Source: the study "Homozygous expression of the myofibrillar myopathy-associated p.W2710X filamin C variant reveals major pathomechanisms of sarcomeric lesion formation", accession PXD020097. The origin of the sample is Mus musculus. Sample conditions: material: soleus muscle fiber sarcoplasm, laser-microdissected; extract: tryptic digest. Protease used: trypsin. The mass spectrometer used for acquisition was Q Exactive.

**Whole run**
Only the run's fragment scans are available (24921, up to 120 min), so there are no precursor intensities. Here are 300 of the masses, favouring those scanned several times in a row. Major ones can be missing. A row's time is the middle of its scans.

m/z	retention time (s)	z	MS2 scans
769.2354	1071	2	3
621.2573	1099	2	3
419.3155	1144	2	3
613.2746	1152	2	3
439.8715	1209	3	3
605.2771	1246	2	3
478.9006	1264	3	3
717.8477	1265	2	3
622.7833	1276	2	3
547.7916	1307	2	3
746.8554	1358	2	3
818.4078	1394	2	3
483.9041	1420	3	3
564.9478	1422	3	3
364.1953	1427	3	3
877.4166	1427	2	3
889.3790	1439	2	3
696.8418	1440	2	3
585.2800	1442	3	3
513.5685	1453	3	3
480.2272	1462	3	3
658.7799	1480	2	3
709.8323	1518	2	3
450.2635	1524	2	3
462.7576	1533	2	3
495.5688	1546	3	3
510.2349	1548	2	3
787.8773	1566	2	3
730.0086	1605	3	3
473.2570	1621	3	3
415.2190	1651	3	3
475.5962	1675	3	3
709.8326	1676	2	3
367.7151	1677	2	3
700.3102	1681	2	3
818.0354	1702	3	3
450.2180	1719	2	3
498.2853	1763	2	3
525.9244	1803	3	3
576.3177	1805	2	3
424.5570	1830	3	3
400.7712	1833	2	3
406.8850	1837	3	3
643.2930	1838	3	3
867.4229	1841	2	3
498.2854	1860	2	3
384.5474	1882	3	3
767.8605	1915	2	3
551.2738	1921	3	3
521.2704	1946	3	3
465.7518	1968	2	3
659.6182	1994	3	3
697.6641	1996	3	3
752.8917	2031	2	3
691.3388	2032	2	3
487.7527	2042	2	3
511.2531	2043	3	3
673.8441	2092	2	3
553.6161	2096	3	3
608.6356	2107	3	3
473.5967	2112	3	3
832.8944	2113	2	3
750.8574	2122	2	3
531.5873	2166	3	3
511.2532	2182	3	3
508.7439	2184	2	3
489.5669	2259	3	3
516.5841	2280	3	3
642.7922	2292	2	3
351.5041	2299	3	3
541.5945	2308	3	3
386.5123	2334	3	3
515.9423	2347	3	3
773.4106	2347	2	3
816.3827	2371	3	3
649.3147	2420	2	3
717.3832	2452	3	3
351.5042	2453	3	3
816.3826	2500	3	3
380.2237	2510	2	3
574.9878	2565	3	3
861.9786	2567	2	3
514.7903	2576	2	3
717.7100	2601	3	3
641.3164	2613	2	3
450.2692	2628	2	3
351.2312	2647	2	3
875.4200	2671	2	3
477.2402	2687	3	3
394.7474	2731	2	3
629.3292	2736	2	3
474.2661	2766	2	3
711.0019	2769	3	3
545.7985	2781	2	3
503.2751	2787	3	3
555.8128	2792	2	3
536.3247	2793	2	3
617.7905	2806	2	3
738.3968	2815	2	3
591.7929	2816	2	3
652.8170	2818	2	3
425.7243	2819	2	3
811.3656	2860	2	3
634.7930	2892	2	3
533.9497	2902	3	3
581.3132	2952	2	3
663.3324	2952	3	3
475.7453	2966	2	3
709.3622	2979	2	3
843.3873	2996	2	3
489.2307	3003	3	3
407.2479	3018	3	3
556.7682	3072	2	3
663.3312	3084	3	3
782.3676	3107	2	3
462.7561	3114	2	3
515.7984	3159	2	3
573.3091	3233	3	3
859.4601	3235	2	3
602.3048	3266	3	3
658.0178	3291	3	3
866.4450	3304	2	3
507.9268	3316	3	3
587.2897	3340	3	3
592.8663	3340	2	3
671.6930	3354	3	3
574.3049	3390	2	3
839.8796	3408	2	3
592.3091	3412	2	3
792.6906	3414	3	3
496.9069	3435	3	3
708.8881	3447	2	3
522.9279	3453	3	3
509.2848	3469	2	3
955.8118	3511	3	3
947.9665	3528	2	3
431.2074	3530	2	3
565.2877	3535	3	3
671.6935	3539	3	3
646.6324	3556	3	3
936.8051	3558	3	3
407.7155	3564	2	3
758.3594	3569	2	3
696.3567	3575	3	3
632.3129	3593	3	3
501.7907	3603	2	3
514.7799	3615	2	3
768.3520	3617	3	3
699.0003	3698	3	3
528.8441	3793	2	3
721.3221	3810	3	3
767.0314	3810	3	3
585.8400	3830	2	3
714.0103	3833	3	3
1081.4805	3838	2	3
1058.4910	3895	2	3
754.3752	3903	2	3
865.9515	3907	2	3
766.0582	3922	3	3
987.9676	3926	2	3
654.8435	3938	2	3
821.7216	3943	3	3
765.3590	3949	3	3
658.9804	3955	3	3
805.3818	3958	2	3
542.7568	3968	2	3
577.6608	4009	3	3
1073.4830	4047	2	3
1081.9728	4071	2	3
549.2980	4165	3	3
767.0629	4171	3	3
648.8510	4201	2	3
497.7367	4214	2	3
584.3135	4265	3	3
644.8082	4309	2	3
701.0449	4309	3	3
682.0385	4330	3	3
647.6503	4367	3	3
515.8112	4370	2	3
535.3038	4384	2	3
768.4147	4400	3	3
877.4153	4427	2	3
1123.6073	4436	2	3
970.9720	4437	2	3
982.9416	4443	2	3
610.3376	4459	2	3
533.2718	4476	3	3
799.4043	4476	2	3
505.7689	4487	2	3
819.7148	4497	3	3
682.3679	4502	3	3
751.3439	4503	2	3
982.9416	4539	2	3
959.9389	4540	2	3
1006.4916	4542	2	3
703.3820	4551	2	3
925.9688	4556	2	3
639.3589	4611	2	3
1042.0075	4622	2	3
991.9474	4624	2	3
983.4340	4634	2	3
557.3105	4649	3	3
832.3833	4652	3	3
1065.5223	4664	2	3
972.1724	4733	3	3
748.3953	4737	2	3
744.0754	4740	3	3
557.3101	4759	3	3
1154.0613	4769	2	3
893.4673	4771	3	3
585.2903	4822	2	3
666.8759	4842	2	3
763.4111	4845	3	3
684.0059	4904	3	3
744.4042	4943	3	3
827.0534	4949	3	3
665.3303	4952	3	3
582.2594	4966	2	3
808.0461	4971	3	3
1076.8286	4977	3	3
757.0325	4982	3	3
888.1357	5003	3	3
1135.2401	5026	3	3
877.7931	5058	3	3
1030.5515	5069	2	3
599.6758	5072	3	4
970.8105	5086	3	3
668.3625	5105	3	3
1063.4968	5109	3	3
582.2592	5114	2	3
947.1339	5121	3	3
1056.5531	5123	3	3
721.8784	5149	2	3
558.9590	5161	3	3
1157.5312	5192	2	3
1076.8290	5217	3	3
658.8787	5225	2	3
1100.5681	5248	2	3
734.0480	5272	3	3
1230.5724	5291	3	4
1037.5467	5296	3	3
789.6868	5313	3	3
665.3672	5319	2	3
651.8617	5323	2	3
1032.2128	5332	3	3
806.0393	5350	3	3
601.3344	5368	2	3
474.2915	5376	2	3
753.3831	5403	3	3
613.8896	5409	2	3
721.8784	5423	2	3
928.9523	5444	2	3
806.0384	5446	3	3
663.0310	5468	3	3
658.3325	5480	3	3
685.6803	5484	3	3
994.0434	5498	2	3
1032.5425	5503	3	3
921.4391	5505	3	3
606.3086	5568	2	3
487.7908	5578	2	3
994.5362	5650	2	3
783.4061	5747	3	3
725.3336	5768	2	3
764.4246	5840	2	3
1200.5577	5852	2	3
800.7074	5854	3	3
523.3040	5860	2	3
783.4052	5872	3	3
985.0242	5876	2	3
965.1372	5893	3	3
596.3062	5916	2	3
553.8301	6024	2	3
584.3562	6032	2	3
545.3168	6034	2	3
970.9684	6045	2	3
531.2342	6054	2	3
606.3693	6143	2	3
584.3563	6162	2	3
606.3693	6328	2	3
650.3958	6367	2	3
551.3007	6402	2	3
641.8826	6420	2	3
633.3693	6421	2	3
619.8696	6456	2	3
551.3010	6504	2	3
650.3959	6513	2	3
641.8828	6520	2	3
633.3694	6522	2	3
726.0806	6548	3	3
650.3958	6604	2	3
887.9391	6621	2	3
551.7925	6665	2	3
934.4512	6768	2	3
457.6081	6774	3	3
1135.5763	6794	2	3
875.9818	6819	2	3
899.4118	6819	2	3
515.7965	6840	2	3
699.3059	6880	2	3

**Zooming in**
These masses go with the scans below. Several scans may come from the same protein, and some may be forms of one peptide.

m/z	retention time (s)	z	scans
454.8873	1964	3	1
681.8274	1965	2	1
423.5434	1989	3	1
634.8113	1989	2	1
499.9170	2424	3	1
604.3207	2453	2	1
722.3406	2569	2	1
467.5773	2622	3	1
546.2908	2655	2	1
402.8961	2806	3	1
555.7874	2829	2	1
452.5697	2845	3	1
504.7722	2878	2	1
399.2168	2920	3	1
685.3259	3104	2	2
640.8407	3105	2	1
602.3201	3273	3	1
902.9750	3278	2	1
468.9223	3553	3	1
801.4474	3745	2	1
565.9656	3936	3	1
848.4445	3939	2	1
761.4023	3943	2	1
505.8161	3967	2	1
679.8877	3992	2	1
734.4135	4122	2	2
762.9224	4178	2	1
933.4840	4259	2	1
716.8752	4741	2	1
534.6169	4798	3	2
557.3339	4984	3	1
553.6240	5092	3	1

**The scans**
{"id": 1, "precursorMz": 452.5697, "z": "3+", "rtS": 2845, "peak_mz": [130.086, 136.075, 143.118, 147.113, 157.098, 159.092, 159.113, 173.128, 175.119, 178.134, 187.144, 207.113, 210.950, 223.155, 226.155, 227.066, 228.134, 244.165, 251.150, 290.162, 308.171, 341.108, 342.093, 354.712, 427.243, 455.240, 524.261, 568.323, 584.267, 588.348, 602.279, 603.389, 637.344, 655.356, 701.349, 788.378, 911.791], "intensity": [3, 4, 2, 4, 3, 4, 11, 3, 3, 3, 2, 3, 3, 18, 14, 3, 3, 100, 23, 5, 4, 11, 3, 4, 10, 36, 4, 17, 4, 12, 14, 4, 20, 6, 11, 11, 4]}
Peaks accounted for: 147.113 is y1 +K, 244.165 is y2 +P, 602.279 is y5 +QDD, 701.349 is y6 +V, 788.378 is y7 +S, 251.150 is b2 +HI, 308.171 is b3 +G, 455.240 is b4 +F, 568.323 is b5 +L, 655.356 is b6 +S, 130.086 is y1-NH3, 226.155 is y2-H2O, 584.267 is y5-H2O, 290.162 is b3-H2O, 637.344 is b6-H2O, 223.155 is a2, 427.243 is a4, 228.134 is int(VQ)
Interpretation: HIGFLSVQDDPK, 99%

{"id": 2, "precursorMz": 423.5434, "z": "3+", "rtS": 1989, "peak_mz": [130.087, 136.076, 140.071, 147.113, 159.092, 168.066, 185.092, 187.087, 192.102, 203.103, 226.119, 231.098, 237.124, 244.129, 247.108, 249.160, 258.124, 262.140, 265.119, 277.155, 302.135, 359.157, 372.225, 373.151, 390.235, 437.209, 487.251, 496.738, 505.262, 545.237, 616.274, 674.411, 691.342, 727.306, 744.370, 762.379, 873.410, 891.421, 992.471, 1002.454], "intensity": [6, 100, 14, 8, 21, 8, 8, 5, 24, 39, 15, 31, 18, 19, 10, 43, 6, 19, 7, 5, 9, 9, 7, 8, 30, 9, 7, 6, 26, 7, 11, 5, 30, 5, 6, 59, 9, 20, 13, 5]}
Peaks accounted for: 147.113 is y1 +K, 262.140 is y2 +D, 390.235 is y3 +K, 505.262 is y4 +D, 691.342 is y5 +W, 762.379 is y6 +A, 891.421 is y7 +E, 992.471 is y8 +T, 496.738 is y8 2+, 277.155 is b2 +LY, 130.087 is y1-NH3, 244.129 is y2-H2O, 372.225 is y3-H2O, 487.251 is y4-H2O, 744.370 is y6-H2O, 873.410 is y7-H2O, 437.209 is y7-H2O 2+, 249.160 is a2, 203.103 is int(TE-CO), 231.098 is int(TE), 237.124 is int(YT-CO), 247.108 is int(YT-H2O), 258.124 is int(AW), 265.119 is int(YT), 302.135 is int(TEA), 359.157 is int(DKD), 373.151 is int(AWD), 545.237 is int(WDKD), 136.076 is Imm-Y, 159.092 is Imm-W
Interpretation: LYTEAWDKDK, 99%

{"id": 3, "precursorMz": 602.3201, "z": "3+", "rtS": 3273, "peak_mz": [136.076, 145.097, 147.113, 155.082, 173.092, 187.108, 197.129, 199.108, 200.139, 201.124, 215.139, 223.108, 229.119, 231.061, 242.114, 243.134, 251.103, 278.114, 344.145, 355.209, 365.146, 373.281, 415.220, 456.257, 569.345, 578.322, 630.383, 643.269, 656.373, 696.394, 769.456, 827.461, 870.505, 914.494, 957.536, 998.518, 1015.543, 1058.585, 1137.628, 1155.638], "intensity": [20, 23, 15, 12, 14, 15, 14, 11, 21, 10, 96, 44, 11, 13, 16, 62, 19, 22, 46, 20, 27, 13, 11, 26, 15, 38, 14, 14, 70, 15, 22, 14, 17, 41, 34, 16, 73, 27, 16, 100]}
Peaks accounted for: 147.113 is y1 +K, 355.209 is y3 +HA, 456.257 is y4 +T, 569.345 is y5 +L, 656.373 is y6 +S, 769.456 is y7 +L, 870.505 is y8 +T, 957.536 is y9 +S, 1058.585 is y10 +T, 1155.638 is y11 +P, 578.322 is y11 2+, 173.092 is b2 +AT, 200.139 is y2-H2O, 201.124 is y2-NH3, 1137.628 is y11-H2O, 155.082 is b2-H2O, 242.114 is b3-H2O, 145.097 is a2, 197.129 is int(TL-H2O), 199.108 is int(PT), 215.139 is int(TL), 223.108 is int(SY-CO), 251.103 is int(SY), 278.114 is int(YN), 365.146 is int(SYN), 136.076 is Imm-Y
Interpretation: ATSYNLPTSTLSLTHAK, 99%

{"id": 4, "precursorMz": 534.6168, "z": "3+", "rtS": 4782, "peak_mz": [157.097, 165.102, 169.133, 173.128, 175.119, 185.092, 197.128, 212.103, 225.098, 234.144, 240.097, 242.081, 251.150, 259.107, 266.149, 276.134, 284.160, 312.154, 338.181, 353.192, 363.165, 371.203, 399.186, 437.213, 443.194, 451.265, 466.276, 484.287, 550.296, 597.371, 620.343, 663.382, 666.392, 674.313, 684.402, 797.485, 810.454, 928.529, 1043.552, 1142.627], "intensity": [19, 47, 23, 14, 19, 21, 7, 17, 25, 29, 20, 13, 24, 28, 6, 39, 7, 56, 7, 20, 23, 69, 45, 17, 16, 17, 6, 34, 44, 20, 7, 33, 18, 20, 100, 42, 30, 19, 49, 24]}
Peaks accounted for: 234.144 is y2 +SK, 371.203 is y3 +H, 484.287 is y4 +L, 597.371 is y5 +I, 684.402 is y6 +S, 797.485 is y7 +L, 928.529 is y8 +M, 1043.552 is y9 +D, 1142.627 is y10 +V, 620.343 is y11 2+ +P, 276.134 is b2 +FQ, 363.165 is b3 +S, 674.313 is b6 +PVD, 353.192 is y3-H2O, 466.276 is y4-H2O, 666.392 is y6-H2O, 259.107 is b2-NH3, 443.194 is b4-NH3, 157.097 is int(SP-CO), 169.133 is int(PV-CO), 185.092 is int(SP), 197.128 is int(PV), 225.098 is int(HS), 251.150 is int(LH), 266.149 is int(SPV-H2O), 284.160 is int(SPV), 312.154 is int(PVD), 338.181 is int(LHS), 399.186 is int(SPVD), 451.265 is int(SILH)
Interpretation: FQSPVDMLSILHSK, 99%

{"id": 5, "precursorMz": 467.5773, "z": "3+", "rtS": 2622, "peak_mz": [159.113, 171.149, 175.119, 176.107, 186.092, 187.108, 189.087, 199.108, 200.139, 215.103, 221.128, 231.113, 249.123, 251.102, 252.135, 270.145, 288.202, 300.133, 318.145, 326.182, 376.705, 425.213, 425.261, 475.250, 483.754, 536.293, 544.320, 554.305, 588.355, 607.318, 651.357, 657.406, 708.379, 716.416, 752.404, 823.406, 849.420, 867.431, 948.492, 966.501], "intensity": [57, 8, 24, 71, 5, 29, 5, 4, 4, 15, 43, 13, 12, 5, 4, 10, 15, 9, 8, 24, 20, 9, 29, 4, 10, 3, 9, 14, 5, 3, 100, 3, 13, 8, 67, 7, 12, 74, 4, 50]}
Peaks accounted for: 175.119 is y1 +R, 288.202 is y2 +L, 425.261 is y3 +H, 554.305 is y4 +E, 651.357 is y5 +P, 326.182 is y5 2+, 752.404 is y6 +T, 376.705 is y6 2+, 867.431 is y7 +D, 966.501 is y8 +V, 483.754 is y8 2+, 249.123 is b2 +FT, 536.293 is y4-H2O, 849.420 is y7-H2O, 425.213 is y7-H2O 2+, 948.492 is y8-H2O, 231.113 is b2-H2O, 318.145 is b3-H2O, 221.128 is a2, 159.113 is int(SV-CO), 187.108 is int(SV), 189.087 is int(TS), 199.108 is int(TP), 215.103 is int(VD)
Interpretation: FTSVVDTPEHLR, 99%

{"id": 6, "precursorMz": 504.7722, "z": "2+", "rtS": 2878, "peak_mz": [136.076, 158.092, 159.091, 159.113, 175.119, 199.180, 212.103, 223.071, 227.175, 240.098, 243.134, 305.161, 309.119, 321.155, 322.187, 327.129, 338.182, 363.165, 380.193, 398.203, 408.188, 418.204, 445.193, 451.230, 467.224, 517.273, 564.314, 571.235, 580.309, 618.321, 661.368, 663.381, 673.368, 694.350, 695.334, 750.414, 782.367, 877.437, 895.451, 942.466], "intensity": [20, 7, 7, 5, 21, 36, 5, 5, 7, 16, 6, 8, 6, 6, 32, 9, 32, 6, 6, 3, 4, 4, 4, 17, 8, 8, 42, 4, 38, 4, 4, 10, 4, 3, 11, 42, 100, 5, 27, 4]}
Peaks accounted for: 175.119 is y1 +R, 338.182 is y2 +Y, 467.224 is y3 +E, 580.309 is y4 +L, 695.334 is y5 +D, 782.367 is y6 +S, 895.451 is y7 +L, 227.175 is b2 +IL, 158.092 is y1-NH3, 321.155 is y2-NH3, 877.437 is y7-H2O, 199.180 is a2, 243.134 is int(LE), 445.193 is int(SDLE), 136.076 is Imm-Y
Interpretation: ILSDLEYR, 99%

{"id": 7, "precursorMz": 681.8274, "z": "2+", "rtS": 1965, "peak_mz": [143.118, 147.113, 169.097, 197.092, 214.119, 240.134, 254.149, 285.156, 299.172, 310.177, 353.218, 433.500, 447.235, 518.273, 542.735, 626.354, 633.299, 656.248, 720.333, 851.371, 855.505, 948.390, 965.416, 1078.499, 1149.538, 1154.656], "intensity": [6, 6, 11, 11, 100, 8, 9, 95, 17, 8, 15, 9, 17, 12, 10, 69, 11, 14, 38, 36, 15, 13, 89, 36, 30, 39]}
Peaks accounted for: 147.113 is y1 +K, 310.177 is y2 +Y, 447.235 is y3 +H, 518.273 is y4 +A, 633.299 is y5 +D, 720.333 is y6 +S, 851.371 is y7 +M, 965.416 is y8 +N, 1078.499 is y9 +I, 1149.538 is y10 +A, 214.119 is b2 +VN, 285.156 is b3 +A, 948.390 is y8-NH3, 197.092 is b2-NH3, 299.172 is int(NAI)
Interpretation: VNAINMSDAHYK, 99%

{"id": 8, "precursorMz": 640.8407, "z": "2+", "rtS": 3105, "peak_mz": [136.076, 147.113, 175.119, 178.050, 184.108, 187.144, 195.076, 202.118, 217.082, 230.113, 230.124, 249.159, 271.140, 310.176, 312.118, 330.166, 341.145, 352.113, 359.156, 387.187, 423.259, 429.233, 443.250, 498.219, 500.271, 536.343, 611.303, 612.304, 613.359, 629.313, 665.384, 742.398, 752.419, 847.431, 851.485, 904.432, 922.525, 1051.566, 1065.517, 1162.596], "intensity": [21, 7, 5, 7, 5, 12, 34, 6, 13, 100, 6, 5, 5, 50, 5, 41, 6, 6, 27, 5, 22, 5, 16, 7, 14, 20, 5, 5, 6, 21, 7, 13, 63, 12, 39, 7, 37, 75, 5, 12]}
Peaks accounted for: 147.113 is y1 +K, 310.176 is y2 +Y, 423.259 is y3 +I, 536.343 is y4 +L, 665.384 is y5 +E, 752.419 is y6 +S, 851.485 is y7 +V, 922.525 is y8 +A, 1051.566 is y9 +E, 230.113 is b2 +TQ, 359.156 is b3 +E, 1162.596 is y10-NH3, 341.145 is b3-H2O, 202.118 is a2, 217.082 is int(SE), 330.166 is int(SEL), 387.187 is int(EAVS), 429.233 is int(VSEL), 443.250 is int(SELI), 136.076 is Imm-Y
Interpretation: TQEAVSELIYK, 99%

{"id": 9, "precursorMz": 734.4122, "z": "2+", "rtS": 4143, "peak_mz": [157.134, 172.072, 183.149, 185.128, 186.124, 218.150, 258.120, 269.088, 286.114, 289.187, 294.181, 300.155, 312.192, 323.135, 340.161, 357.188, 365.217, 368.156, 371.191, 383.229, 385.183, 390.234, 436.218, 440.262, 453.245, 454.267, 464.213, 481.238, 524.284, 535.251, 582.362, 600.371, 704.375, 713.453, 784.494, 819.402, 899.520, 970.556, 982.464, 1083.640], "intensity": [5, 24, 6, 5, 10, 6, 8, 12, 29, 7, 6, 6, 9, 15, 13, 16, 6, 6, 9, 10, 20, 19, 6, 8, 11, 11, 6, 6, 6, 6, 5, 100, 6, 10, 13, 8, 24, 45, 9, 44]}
Peaks accounted for: 218.150 is y2 +AK, 289.187 is y3 +A, 390.234 is y4 +T, 600.371 is y6 +PI, 713.453 is y7 +I, 784.494 is y8 +A, 899.520 is y9 +D, 970.556 is y10 +A, 1083.640 is y11 +L, 172.072 is b2 +GN, 286.114 is b3 +N, 385.183 is b4 +V, 582.362 is y6-H2O, 269.088 is b3-NH3, 368.156 is b4-NH3, 481.238 is b5-NH3, 258.120 is a3, 357.188 is a4, 157.134 is int(LA-CO), 185.128 is int(LA), 294.181 is int(PIT-H2O), 300.155 is int(LAD), 312.192 is int(PIT), 371.191 is int(LADA), 383.229 is int(PITA), 454.267 is int(PITAA)
Interpretation: GNNVLADAIPITAAK, 99%

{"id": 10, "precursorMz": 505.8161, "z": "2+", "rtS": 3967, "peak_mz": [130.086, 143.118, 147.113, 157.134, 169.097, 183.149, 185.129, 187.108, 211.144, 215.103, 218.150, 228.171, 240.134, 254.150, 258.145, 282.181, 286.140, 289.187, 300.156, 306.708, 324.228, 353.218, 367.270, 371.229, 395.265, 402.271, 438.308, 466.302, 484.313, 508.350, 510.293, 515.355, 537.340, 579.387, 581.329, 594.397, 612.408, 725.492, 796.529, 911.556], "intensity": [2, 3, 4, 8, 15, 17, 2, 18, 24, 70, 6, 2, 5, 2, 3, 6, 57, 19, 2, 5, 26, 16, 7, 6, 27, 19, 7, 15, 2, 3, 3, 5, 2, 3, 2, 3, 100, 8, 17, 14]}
Peaks accounted for: 147.113 is y1 +K, 218.150 is y2 +A, 289.187 is y3 +A, 402.271 is y4 +L, 515.355 is y5 +L, 612.408 is y6 +P, 306.708 is y6 2+, 725.492 is y7 +I, 796.529 is y8 +A, 911.556 is y9 +D, 215.103 is b2 +VD, 286.140 is b3 +A, 130.086 is y1-NH3, 187.108 is a2, 258.145 is a3, 157.134 is int(AI-CO), 183.149 is int(IP-CO), 185.129 is int(AI), 211.144 is int(IP), 282.181 is int(AIP), 300.156 is int(DAI), 324.228 is int(IPL), 395.265 is int(AIPL), 466.302 is int(PLLAA)
Interpretation: VDAIPLLAAK, 99%

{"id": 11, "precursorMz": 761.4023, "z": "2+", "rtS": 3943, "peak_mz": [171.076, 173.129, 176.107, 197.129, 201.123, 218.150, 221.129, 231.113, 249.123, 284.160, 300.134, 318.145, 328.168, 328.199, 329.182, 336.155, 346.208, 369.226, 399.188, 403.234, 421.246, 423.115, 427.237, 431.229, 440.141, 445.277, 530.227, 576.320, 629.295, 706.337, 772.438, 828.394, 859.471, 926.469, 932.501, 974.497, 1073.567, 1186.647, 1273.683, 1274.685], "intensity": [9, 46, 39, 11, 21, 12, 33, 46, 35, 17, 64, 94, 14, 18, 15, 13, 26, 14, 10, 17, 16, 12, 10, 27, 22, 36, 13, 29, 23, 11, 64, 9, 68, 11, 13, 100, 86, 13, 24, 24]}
Peaks accounted for: 218.150 is y2 +AK, 346.208 is y3 +Q, 445.277 is y4 +V, 576.320 is y5 +M, 772.438 is y7 +PV, 859.471 is y8 +S, 974.497 is y9 +D, 1073.567 is y10 +V, 1186.647 is y11 +I, 1273.683 is y12 +S, 249.123 is b2 +FT, 336.155 is b3 +S, 201.123 is y2-NH3, 328.199 is y3-H2O, 329.182 is y3-NH3, 231.113 is b2-H2O, 318.145 is b3-H2O, 431.229 is b4-H2O, 221.129 is a2, 197.129 is int(PV), 284.160 is int(SPV), 328.168 is int(PVM), 399.188 is int(VDSP), 427.237 is int(PVMV), 1274.685 is y12 13C
Interpretation: FTSIVDSPVMVQAK, 99%

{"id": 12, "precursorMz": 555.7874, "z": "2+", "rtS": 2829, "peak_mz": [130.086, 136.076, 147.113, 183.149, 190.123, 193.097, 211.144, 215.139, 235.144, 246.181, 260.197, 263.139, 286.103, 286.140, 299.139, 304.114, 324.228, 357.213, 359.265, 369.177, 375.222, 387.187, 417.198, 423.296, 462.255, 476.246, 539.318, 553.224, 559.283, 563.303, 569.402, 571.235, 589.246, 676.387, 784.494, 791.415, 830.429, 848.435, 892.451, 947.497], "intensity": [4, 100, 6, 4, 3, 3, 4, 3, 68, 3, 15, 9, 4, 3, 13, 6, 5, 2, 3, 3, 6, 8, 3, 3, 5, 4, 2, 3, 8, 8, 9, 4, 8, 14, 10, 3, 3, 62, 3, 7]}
Peaks accounted for: 147.113 is y1 +K, 260.197 is y2 +I, 375.222 is y3 +D, 462.255 is y4 +S, 563.303 is y5 +T, 676.387 is y6 +I, 791.415 is y7 +D, 848.435 is y8 +G, 947.497 is y9 +V, 263.139 is b2 +YV, 130.086 is y1-NH3, 357.213 is y3-H2O, 830.429 is y8-H2O, 235.144 is a2, 215.139 is int(IT), 286.103 is int(TSD-H2O), 286.140 is int(GDI), 304.114 is int(TSD), 387.187 is int(GDIT), 417.198 is int(DITS), 136.076 is Imm-Y
Interpretation: YVGDITSDIK, 99%

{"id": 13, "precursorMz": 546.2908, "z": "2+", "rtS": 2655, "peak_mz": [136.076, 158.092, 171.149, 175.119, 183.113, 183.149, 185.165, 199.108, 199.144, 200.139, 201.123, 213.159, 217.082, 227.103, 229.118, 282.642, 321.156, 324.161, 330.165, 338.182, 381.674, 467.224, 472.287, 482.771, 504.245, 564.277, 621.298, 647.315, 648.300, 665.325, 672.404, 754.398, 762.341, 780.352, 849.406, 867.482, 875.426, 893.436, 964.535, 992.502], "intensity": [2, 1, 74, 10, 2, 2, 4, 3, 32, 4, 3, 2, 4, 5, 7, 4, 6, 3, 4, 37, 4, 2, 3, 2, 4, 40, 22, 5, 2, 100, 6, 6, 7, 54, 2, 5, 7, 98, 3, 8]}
Peaks accounted for: 175.119 is y1 +R, 338.182 is y2 +Y, 467.224 is y3 +E, 564.277 is y4 +P, 282.642 is y4 2+, 665.325 is y5 +T, 780.352 is y6 +D, 893.436 is y7 +L, 992.502 is y8 +V, 199.144 is b2 +VV, 754.398 is b7, 158.092 is y1-NH3, 321.156 is y2-NH3, 647.315 is y5-H2O, 648.300 is y5-NH3, 324.161 is y5-H2O 2+, 762.341 is y6-H2O, 381.674 is y6-H2O 2+, 875.426 is y7-H2O, 171.149 is a2, 185.165 is int(VL-CO), 199.108 is int(TP), 201.123 is int(LD-CO), 213.159 is int(VL), 217.082 is int(DT), 227.103 is int(PE), 229.118 is int(LD), 330.165 is int(LDT), 136.076 is Imm-Y
Interpretation: VVLDTPEYR, 99%

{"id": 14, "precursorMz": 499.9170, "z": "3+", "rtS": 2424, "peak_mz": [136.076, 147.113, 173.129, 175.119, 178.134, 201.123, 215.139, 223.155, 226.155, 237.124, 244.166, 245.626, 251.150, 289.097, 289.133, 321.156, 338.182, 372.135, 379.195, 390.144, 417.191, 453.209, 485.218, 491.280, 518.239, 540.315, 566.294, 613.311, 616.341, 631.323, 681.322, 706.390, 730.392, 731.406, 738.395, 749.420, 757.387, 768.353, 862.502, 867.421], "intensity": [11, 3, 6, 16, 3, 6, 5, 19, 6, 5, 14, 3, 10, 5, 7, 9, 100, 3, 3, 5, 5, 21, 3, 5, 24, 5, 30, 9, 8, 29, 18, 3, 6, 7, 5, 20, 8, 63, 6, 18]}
Peaks accounted for: 175.119 is y1 +R, 338.182 is y2 +Y, 453.209 is y3 +D, 566.294 is y4 +I, 681.322 is y5 +D, 768.353 is y6 +S, 867.421 is y7 +V, 289.133 is b2 +KC(cam), 417.191 is b3 +Q, 518.239 is b4 +T, 631.323 is b5 +L, 730.392 is b6 +V, 321.156 is y2-NH3, 613.311 is b5-H2O, 215.139 is int(TL), 289.097 is int(C(cam)Q), 372.135 is int(C(cam)QT-H2O), 390.144 is int(C(cam)QT), 136.076 is Imm-Y
Interpretation: KC(cam)QTLVSDIDYR, 99%

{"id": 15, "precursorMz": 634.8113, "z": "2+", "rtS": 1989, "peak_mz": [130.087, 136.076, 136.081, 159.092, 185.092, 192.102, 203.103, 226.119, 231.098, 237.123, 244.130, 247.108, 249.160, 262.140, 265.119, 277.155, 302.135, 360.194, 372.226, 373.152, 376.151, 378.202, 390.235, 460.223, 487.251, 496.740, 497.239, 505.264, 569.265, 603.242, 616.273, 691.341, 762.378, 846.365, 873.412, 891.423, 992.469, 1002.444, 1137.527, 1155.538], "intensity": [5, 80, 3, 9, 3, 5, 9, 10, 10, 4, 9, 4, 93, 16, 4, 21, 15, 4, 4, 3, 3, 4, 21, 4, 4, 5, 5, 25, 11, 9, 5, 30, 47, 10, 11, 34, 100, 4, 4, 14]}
Same neutral mass as scan 2, at another charge and at about the same time. Recurring here: that scan's y2, y3, y4, y5, y6, y7, y8 and y8 2+.
Peaks accounted for: 262.140 is y2 +DK, 390.235 is y3 +K, 505.264 is y4 +D, 691.341 is y5 +W, 762.378 is y6 +A, 891.423 is y7 +E, 992.469 is y8 +T, 496.740 is y8 2+, 1155.538 is y9 +Y, 277.155 is b2 +LY, 378.202 is b3 +T, 130.087 is y1-NH3, 244.130 is y2-H2O, 372.226 is y3-H2O, 487.251 is y4-H2O, 873.412 is y7-H2O, 1137.527 is y9-H2O, 569.265 is y9-H2O 2+, 360.194 is b3-H2O, 249.160 is a2, 203.103 is int(TE-CO), 231.098 is int(TE), 237.123 is int(YT-CO), 247.108 is int(YT-H2O), 265.119 is int(YT), 302.135 is int(TEA), 373.152 is int(AWD), 136.076 is Imm-Y, 159.092 is Imm-W, 497.239 is y8 2+ 13C
Interpretation: LYTEAWDKDK, 99%

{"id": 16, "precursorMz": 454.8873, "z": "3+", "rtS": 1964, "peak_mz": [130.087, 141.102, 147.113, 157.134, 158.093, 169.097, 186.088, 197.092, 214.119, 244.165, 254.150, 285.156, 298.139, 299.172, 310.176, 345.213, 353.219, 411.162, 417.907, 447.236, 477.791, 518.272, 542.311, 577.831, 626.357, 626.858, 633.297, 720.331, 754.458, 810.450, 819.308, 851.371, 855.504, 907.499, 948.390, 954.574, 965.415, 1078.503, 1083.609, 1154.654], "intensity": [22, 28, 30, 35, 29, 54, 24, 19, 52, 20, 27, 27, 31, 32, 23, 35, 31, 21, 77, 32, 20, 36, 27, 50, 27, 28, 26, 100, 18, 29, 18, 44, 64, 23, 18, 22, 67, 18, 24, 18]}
The same neutral mass as scan 7, at another charge and at about the same time. The peaks in common include that scan's y2, y3, y4, y5, y6, y7, y8 and y9.
Peaks accounted for: 147.113 is y1 +K, 310.176 is y2 +Y, 447.236 is y3 +H, 518.272 is y4 +A, 633.297 is y5 +D, 720.331 is y6 +S, 851.371 is y7 +M, 965.415 is y8 +N, 1078.503 is y9 +I, 214.119 is b2 +VN, 285.156 is b3 +A, 130.087 is y1-NH3, 948.390 is y8-NH3, 197.092 is b2-NH3, 299.172 is int(NAI), 411.162 is int(SDAH)
Interpretation: VNAINMSDAHYK, 99%

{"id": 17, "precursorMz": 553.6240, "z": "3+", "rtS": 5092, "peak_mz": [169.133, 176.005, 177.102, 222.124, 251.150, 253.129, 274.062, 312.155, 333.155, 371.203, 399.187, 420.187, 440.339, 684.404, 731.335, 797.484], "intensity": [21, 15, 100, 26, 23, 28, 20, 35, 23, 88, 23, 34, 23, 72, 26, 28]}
Peaks accounted for: 371.203 is y3 +HSK, 684.404 is y6 +SIL, 797.484 is y7 +L, 333.155 is b2 +(cam)-FQ, 420.187 is b3 +S, 731.335 is b6 +PVD, 177.102 is a1, 251.150 is int(LH), 312.155 is int(PVD), 399.187 is int(SPVD)
Interpretation: (cam)-FQSPVDMLSILHSK, 40%

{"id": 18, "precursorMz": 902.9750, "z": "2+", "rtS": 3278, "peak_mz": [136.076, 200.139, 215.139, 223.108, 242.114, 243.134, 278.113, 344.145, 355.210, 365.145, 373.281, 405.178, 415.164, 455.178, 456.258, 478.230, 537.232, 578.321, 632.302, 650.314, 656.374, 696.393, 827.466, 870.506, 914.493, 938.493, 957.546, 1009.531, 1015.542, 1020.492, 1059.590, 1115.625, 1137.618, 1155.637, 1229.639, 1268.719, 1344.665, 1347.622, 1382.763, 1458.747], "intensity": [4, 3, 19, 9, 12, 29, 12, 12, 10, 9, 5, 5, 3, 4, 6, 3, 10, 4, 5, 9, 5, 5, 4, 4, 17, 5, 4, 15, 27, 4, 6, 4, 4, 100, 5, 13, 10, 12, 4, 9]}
Same neutral mass as scan 3, at another charge and at about the same time. Shared peaks include that scan's y3, y4, y6, y8, y9, y11 and y11 2+.
Peaks accounted for: 355.210 is y3 +HAK, 456.258 is y4 +T, 656.374 is y6 +SL, 870.506 is y8 +TL, 957.546 is y9 +S, 1155.637 is y11 +PT, 578.321 is y11 2+, 1268.719 is y12 +L, 1382.763 is y13 +N, 537.232 is b5, 650.314 is b6 +L, 200.139 is y2-H2O, 1137.618 is y11-H2O, 242.114 is b3-H2O, 405.178 is b4-H2O, 632.302 is b6-H2O, 215.139 is int(TL), 278.113 is int(YN), 365.145 is int(SYN), 478.230 is int(SYNL), 136.076 is Imm-Y
Interpretation: ATSYNLPTSTLSLTHAK, 99%

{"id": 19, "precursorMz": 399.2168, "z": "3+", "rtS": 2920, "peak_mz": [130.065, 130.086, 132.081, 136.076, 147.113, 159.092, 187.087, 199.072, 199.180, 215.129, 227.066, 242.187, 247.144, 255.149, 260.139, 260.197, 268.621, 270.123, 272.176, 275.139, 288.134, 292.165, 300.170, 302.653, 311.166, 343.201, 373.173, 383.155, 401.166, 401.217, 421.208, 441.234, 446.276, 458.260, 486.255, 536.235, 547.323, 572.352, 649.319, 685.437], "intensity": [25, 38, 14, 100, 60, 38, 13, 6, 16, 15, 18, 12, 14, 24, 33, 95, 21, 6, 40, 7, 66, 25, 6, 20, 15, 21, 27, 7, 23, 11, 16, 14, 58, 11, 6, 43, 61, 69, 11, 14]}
Peaks accounted for: 147.113 is y1 +K, 260.197 is y2 +L, 446.276 is y3 +W, 547.323 is y4 +T, 292.165 is b2 +YK, 421.208 is b3 +E, 536.235 is b4 +D, 268.621 is b4 2+, 649.319 is b5 +L, 130.086 is y1-NH3, 242.187 is y2-H2O, 215.129 is y3-NH3 2+, 275.139 is b2-NH3, 260.139 is int(TW-CO), 270.123 is int(TW-H2O), 272.176 is int(WL-CO), 288.134 is int(TW), 300.170 is int(WL), 373.173 is int(KED), 401.217 is int(LTW), 486.255 is int(KEDL), 136.076 is Imm-Y, 159.092 is Imm-W
Interpretation: YKEDLTWLK, 99%

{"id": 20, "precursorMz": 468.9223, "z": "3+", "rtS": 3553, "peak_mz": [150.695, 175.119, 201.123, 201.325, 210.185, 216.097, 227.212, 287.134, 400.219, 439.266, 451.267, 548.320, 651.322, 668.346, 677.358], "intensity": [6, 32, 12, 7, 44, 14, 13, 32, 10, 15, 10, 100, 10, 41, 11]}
Peaks accounted for: 175.119 is y1 +R, 451.267 is y3 +LY, 548.320 is y4 +P, 677.358 is y5 +E, 216.097 is b2 +TN, 287.134 is b3 +A, 400.219 is b4 +L, 201.123 is int(IS)
Interpretation: TNALQISEPLYR, 99%

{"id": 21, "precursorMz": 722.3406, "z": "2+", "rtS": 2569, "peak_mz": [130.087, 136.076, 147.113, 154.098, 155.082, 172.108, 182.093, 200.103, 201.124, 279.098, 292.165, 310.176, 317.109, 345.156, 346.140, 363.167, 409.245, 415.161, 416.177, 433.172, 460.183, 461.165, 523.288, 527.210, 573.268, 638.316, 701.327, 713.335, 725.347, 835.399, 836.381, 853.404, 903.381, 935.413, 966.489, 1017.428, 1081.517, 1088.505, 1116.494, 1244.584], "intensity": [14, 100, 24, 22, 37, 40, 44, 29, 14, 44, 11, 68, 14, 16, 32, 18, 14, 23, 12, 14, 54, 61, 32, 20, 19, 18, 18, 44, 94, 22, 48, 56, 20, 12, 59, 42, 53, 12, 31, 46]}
Peaks accounted for: 147.113 is y1 +K, 310.176 is y2 +Y, 409.245 is y3 +V, 523.288 is y4 +N, 638.316 is y5 +D, 725.347 is y6 +S, 853.404 is y7 +Q, 966.489 is y8 +L, 1081.517 is y9 +D, 1244.584 is y10 +Y, 200.103 is b2 +QA, 363.167 is b3 +Y, 130.087 is y1-NH3, 292.165 is y2-H2O, 835.399 is y7-H2O, 836.381 is y7-NH3, 182.093 is b2-H2O, 345.156 is b3-H2O, 346.140 is b3-NH3, 460.183 is b4-H2O, 461.165 is b4-NH3, 573.268 is b5-H2O, 701.327 is b6-H2O, 903.381 is b8-H2O, 1017.428 is b9-H2O, 1116.494 is b10-H2O, 172.108 is a2, 713.335 is precursor-H2O 2+, 279.098 is int(YD), 317.109 is int(SDN), 416.177 is int(SDNV), 136.076 is Imm-Y
Interpretation: QAYDLQSDNVYK, 99%

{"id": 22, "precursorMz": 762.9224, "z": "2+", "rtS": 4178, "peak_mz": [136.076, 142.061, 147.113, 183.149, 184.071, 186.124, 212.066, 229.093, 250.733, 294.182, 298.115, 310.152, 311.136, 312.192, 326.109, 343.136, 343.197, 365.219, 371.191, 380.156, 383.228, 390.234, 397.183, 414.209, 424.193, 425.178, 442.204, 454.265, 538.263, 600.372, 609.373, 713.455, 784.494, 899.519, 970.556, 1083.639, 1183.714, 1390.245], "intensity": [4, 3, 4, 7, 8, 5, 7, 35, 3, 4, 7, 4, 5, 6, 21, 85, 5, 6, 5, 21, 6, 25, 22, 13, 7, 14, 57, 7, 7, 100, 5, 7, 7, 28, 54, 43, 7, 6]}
Peaks accounted for: no ion series assigned
Interpretation: not identified

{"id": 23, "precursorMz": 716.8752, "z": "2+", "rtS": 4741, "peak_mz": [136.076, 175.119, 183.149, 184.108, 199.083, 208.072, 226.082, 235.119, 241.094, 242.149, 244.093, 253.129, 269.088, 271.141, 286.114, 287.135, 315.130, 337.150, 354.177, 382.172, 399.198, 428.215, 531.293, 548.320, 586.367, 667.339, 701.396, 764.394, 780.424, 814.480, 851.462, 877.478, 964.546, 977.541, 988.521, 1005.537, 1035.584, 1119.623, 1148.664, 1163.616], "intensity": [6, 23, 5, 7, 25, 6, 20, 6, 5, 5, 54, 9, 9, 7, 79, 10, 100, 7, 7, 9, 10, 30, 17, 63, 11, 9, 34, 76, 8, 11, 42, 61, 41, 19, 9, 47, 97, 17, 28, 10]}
Compared with scan 20, the neutral mass is about 27.99 Da heavier. Shared peaks include scan 20's y1 and y4. Shifted by that mass: that scan's b2 to 244.093, b3 to 315.130, b4 to 428.215.
Peaks accounted for: 175.119 is y1 +R, 548.320 is y4 +PLY, 764.394 is y6 +SE, 877.478 is y7 +I, 1005.537 is y8 +Q, 244.093 is b2 +(fo)-TN, 315.130 is b3 +A, 428.215 is b4 +L, 531.293 is y4-NH3, 226.082 is b2-H2O, 287.135 is a3, 242.149 is int(LQ), 136.076 is Imm-Y
Interpretation: (fo)-TNALQISEPLYR, 85%

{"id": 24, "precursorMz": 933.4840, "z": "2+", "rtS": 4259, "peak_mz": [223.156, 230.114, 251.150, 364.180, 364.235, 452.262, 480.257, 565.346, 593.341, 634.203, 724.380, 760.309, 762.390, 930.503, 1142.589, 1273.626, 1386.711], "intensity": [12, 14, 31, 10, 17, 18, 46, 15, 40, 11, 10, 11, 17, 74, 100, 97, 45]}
Peaks accounted for: 930.503 is y8, 1142.589 is y10 +PD, 1273.626 is y11 +M, 1386.711 is y12 +I, 762.390 is y13 2+ +H, 230.114 is b2 +TQ, 480.257 is b4 +IH, 593.341 is b5 +I, 724.380 is b6 +M, 452.262 is a4, 565.346 is a5, 223.156 is int(IH-CO), 251.150 is int(IH), 364.235 is int(IHI)
Interpretation: TQIHIMPDTPEIMLAR, 90%

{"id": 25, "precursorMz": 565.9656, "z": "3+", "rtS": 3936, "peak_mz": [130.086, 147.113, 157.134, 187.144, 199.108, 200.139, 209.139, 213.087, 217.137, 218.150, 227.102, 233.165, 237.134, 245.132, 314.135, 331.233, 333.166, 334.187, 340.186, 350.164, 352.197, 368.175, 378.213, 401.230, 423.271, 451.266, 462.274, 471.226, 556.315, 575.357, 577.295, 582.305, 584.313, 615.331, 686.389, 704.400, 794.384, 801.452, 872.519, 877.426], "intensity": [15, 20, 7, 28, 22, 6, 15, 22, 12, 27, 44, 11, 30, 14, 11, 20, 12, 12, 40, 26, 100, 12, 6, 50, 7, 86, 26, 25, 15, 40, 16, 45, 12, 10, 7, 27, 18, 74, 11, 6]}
Peaks accounted for: 147.113 is y1 +K, 218.150 is y2 +A, 331.233 is y3 +L, 462.274 is y4 +M, 575.357 is y5 +I, 704.400 is y6 +E, 801.452 is y7 +P, 401.230 is y7 2+, 352.197 is b3 +TIH, 451.266 is b4 +V, 582.305 is b5 +M, 340.186 is b6 2+ +P, 794.384 is b7 +D, 130.086 is y1-NH3, 200.139 is y2-H2O, 686.389 is y6-H2O, 334.187 is b3-H2O, 877.426 is b8-H2O, 187.144 is a2, 423.271 is a4, 199.108 is int(TP), 209.139 is int(HV-CO), 213.087 is int(PD), 217.137 is int(IM-CO), 227.102 is int(PE), 237.134 is int(HV), 245.132 is int(IM), 314.135 is int(PDT), 368.175 is int(HVM), 471.226 is int(PEIM), 584.313 is int(PEIML)
Interpretation: TIHVMPDTPEIMLAK, 99%

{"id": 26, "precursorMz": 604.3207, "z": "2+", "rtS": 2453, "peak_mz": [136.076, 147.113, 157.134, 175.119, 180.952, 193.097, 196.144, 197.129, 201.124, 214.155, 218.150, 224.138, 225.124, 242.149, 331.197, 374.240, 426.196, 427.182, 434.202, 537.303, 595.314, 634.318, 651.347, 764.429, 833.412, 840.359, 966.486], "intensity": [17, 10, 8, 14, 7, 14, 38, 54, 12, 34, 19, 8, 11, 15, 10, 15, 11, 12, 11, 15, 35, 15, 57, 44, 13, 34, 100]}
Peaks accounted for: 147.113 is y1 +K, 218.150 is y2 +A, 374.240 is y3 +K(fo), 537.303 is y4 +Y, 651.347 is y5 +N, 764.429 is y6 +L, 966.486 is y8 +SD, 242.149 is b2 +QL, 201.124 is y2-NH3, 634.318 is y5-NH3, 224.138 is b2-H2O, 225.124 is b2-NH3, 426.196 is b4-H2O, 427.182 is b4-NH3, 214.155 is a2, 595.314 is precursor-H2O 2+, 434.202 is int(NYK(fo)), 136.076 is Imm-Y
Interpretation: QLSDLNYK(fo)AK, 90%

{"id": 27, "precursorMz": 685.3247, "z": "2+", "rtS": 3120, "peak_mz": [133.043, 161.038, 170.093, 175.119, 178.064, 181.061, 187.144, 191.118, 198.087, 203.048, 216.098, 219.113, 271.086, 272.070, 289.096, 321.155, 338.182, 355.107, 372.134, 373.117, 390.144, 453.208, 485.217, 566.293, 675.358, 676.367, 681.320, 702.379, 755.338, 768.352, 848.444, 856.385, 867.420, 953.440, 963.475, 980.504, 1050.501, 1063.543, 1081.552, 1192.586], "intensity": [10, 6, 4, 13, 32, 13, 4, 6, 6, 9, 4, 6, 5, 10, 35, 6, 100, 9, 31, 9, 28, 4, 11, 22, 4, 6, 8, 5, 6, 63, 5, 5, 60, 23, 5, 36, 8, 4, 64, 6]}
Compared with scan 14, the neutral mass is about 128.09 Da lighter. The peaks in common include that scan's y1, y2, y3, y4, y5, y6 and y7. Moved by the same mass: scan 14's b3 to 289.096 (b2 here), b4 to 390.144 (b3 here).
Peaks accounted for: 175.119 is y1 +R, 338.182 is y2 +Y, 453.208 is y3 +D, 566.293 is y4 +I, 681.320 is y5 +D, 768.352 is y6 +S, 867.420 is y7 +V, 980.504 is y8 +L, 1081.552 is y9 +T, 289.096 is b2 +C(cam)Q, 390.144 is b3 +T, 321.155 is y2-NH3, 963.475 is y8-NH3, 1063.543 is y9-H2O, 1192.586 is y10-NH3, 271.086 is b2-H2O, 272.070 is b2-NH3, 372.134 is b3-H2O, 373.117 is b3-NH3, 485.217 is b4-H2O, 133.043 is a1
Interpretation: C(cam)QTLVSDIDYR, 99%

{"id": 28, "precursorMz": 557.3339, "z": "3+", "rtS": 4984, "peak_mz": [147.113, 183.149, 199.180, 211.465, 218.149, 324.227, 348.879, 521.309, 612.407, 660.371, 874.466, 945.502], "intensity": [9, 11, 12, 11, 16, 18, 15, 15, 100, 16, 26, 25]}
Peaks accounted for: 147.113 is y1 +K, 218.149 is y2 +A, 612.407 is y6, 660.371 is b5, 874.466 is b7 +VD, 945.502 is b8 +A, 324.227 is int(IPL)
Interpretation: KFDIK(fo)VDAIPLLAAK, 30%

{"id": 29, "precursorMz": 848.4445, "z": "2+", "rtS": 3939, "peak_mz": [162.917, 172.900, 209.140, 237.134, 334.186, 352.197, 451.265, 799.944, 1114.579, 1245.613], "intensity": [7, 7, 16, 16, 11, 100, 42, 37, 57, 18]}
Peaks accounted for: 1114.579 is y10, 1245.613 is y11 +M, 352.197 is b3 +TIH, 451.265 is b4 +V, 334.186 is b3-H2O, 209.140 is int(HV-CO), 237.134 is int(HV)
Interpretation: TIHVMPDTPEIMLAK, 60%

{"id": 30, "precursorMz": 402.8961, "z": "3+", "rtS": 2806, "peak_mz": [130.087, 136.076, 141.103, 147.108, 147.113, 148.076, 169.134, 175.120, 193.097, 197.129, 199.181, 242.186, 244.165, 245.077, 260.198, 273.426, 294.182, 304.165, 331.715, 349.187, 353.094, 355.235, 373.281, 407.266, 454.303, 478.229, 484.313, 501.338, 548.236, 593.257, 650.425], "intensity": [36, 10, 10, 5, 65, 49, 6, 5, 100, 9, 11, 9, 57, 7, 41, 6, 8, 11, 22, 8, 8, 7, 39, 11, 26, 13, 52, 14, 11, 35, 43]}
Peaks accounted for: 147.113 is y1 +K, 260.198 is y2 +L, 373.281 is y3 +I, 501.338 is y4 +Q, 349.187 is b2 +(cam)-YK, 478.229 is b3 +E, 593.257 is b4 +D, 130.087 is y1-NH3, 242.186 is y2-H2O, 484.313 is y4-NH3, 193.097 is a1, 245.077 is int(ED), 355.235 is int(LQI), 136.076 is Imm-Y
Interpretation: (cam)-YKEDLQILK, 70%

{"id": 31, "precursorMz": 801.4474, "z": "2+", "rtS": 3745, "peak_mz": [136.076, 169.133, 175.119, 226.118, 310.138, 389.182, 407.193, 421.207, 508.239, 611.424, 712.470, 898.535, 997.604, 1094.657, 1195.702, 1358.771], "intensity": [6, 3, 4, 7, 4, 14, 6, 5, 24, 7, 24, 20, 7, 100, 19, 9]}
Peaks accounted for: 175.119 is y1 +R, 611.424 is y5, 712.470 is y6 +T, 898.535 is y8 +AD, 997.604 is y9 +V, 1094.657 is y10 +P, 1195.702 is y11 +T, 1358.771 is y12 +Y, 407.193 is b3 +DKY, 508.239 is b4 +T, 226.118 is b2-H2O, 389.182 is b3-H2O, 136.076 is Imm-Y
Interpretation: DKYTPVADTPILIR, 99%

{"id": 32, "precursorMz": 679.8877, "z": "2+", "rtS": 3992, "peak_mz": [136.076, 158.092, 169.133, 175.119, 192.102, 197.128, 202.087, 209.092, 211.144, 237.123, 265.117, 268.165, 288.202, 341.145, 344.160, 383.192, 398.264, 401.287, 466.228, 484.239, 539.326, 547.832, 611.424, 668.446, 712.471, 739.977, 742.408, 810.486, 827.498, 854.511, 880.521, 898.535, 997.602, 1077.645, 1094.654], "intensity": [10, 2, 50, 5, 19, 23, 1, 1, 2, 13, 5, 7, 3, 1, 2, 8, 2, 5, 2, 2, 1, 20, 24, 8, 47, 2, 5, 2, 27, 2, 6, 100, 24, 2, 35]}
Relative to scan 31, this peptide measures about 243.12 Da lighter. The peaks in common include that scan's y1, y5, y6, y8, y9 and y10. Shifted by that mass: that scan's b4 to 265.117 (b2 here).
Peaks accounted for: 175.119 is y1 +R, 288.202 is y2 +I, 401.287 is y3 +L, 611.424 is y5 +PI, 712.471 is y6 +T, 827.498 is y7 +D, 898.535 is y8 +A, 997.602 is y9 +V, 1094.654 is y10 +P, 547.832 is y10 2+, 265.117 is b2 +YT, 158.092 is y1-NH3, 880.521 is y8-H2O, 344.160 is b3-H2O, 237.123 is a2, 169.133 is int(PV-CO), 197.128 is int(PV), 211.144 is int(PI), 268.165 is int(PVA), 383.192 is int(PVAD), 484.239 is int(PVADT), 136.076 is Imm-Y
Interpretation: YTPVADTPILIR, 99%

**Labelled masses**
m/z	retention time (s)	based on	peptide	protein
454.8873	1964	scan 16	VNAINMSDAHYK	Neb
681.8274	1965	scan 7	VNAINMSDAHYK	Neb
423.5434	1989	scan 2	LYTEAWDKDK	Neb
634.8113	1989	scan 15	LYTEAWDKDK	Neb
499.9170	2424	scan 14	KC(cam)QTLVSDIDYR	Neb
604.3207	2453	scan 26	QLSDLNYK(fo)AK	Neb
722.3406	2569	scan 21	QAYDLQSDNVYK	Neb
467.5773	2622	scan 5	FTSVVDTPEHLR	Neb
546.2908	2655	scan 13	VVLDTPEYR	Neb
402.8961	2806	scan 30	(cam)-YKEDLQILK (uncertain)	Neb, if the peptide is right
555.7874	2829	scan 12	YVGDITSDIK	Neb
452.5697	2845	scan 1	HIGFLSVQDDPK	Neb
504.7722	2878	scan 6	ILSDLEYR	Neb
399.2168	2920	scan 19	YKEDLTWLK	Neb
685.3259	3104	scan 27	C(cam)QTLVSDIDYR	Neb
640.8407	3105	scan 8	TQEAVSELIYK	Neb
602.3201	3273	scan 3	ATSYNLPTSTLSLTHAK	Neb
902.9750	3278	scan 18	ATSYNLPTSTLSLTHAK	Neb
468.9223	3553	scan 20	TNALQISEPLYR	Neb
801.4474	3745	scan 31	DKYTPVADTPILIR	Neb
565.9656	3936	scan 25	TIHVMPDTPEIMLAK	Neb
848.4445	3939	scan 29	TIHVMPDTPEIMLAK (uncertain)	Neb, if the peptide is right
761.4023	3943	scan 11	FTSIVDSPVMVQAK	Neb
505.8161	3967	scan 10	VDAIPLLAAK	Neb
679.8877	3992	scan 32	YTPVADTPILIR	Neb
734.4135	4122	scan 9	GNNVLADAIPITAAK	Neb
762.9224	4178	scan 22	unassigned	-
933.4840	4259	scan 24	TQIHIMPDTPEIMLAR	Neb
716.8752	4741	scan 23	(fo)-TNALQISEPLYR	Neb
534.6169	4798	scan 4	FQSPVDMLSILHSK	Neb
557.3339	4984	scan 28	KFDIK(fo)VDAIPLLAAK (only a guess)	Neb, if the peptide is right
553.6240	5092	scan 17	(cam)-FQSPVDMLSILHSK (only a guess)	Neb, if the peptide is right

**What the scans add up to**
- Scans 1, 2, 3, 4, 5, 6, 7, 8, 9, 10, 11, 12, 13, 14, 15, 16, 18, 19, 20, 21, 23, 24, 25, 26, 27, 31 and 32: 23 peptides of Nebulin (Neb, A0A571BF58). These scans cover residues 515-524, 572-581, 1232-1245, 1302-1316, 1525-1536, 2314-2325, 2640-2651, 2960-2985, 3700-3714, 4409-4420, 4781-4806, 5286-5293, 5437-5453, 5771-5781, 5805-5814, 5863-5871, 5964-5977, 6060-6068 and 6211-6222 of its 7523 residues. Scans 17, 28, 29 and 30 may belong here too.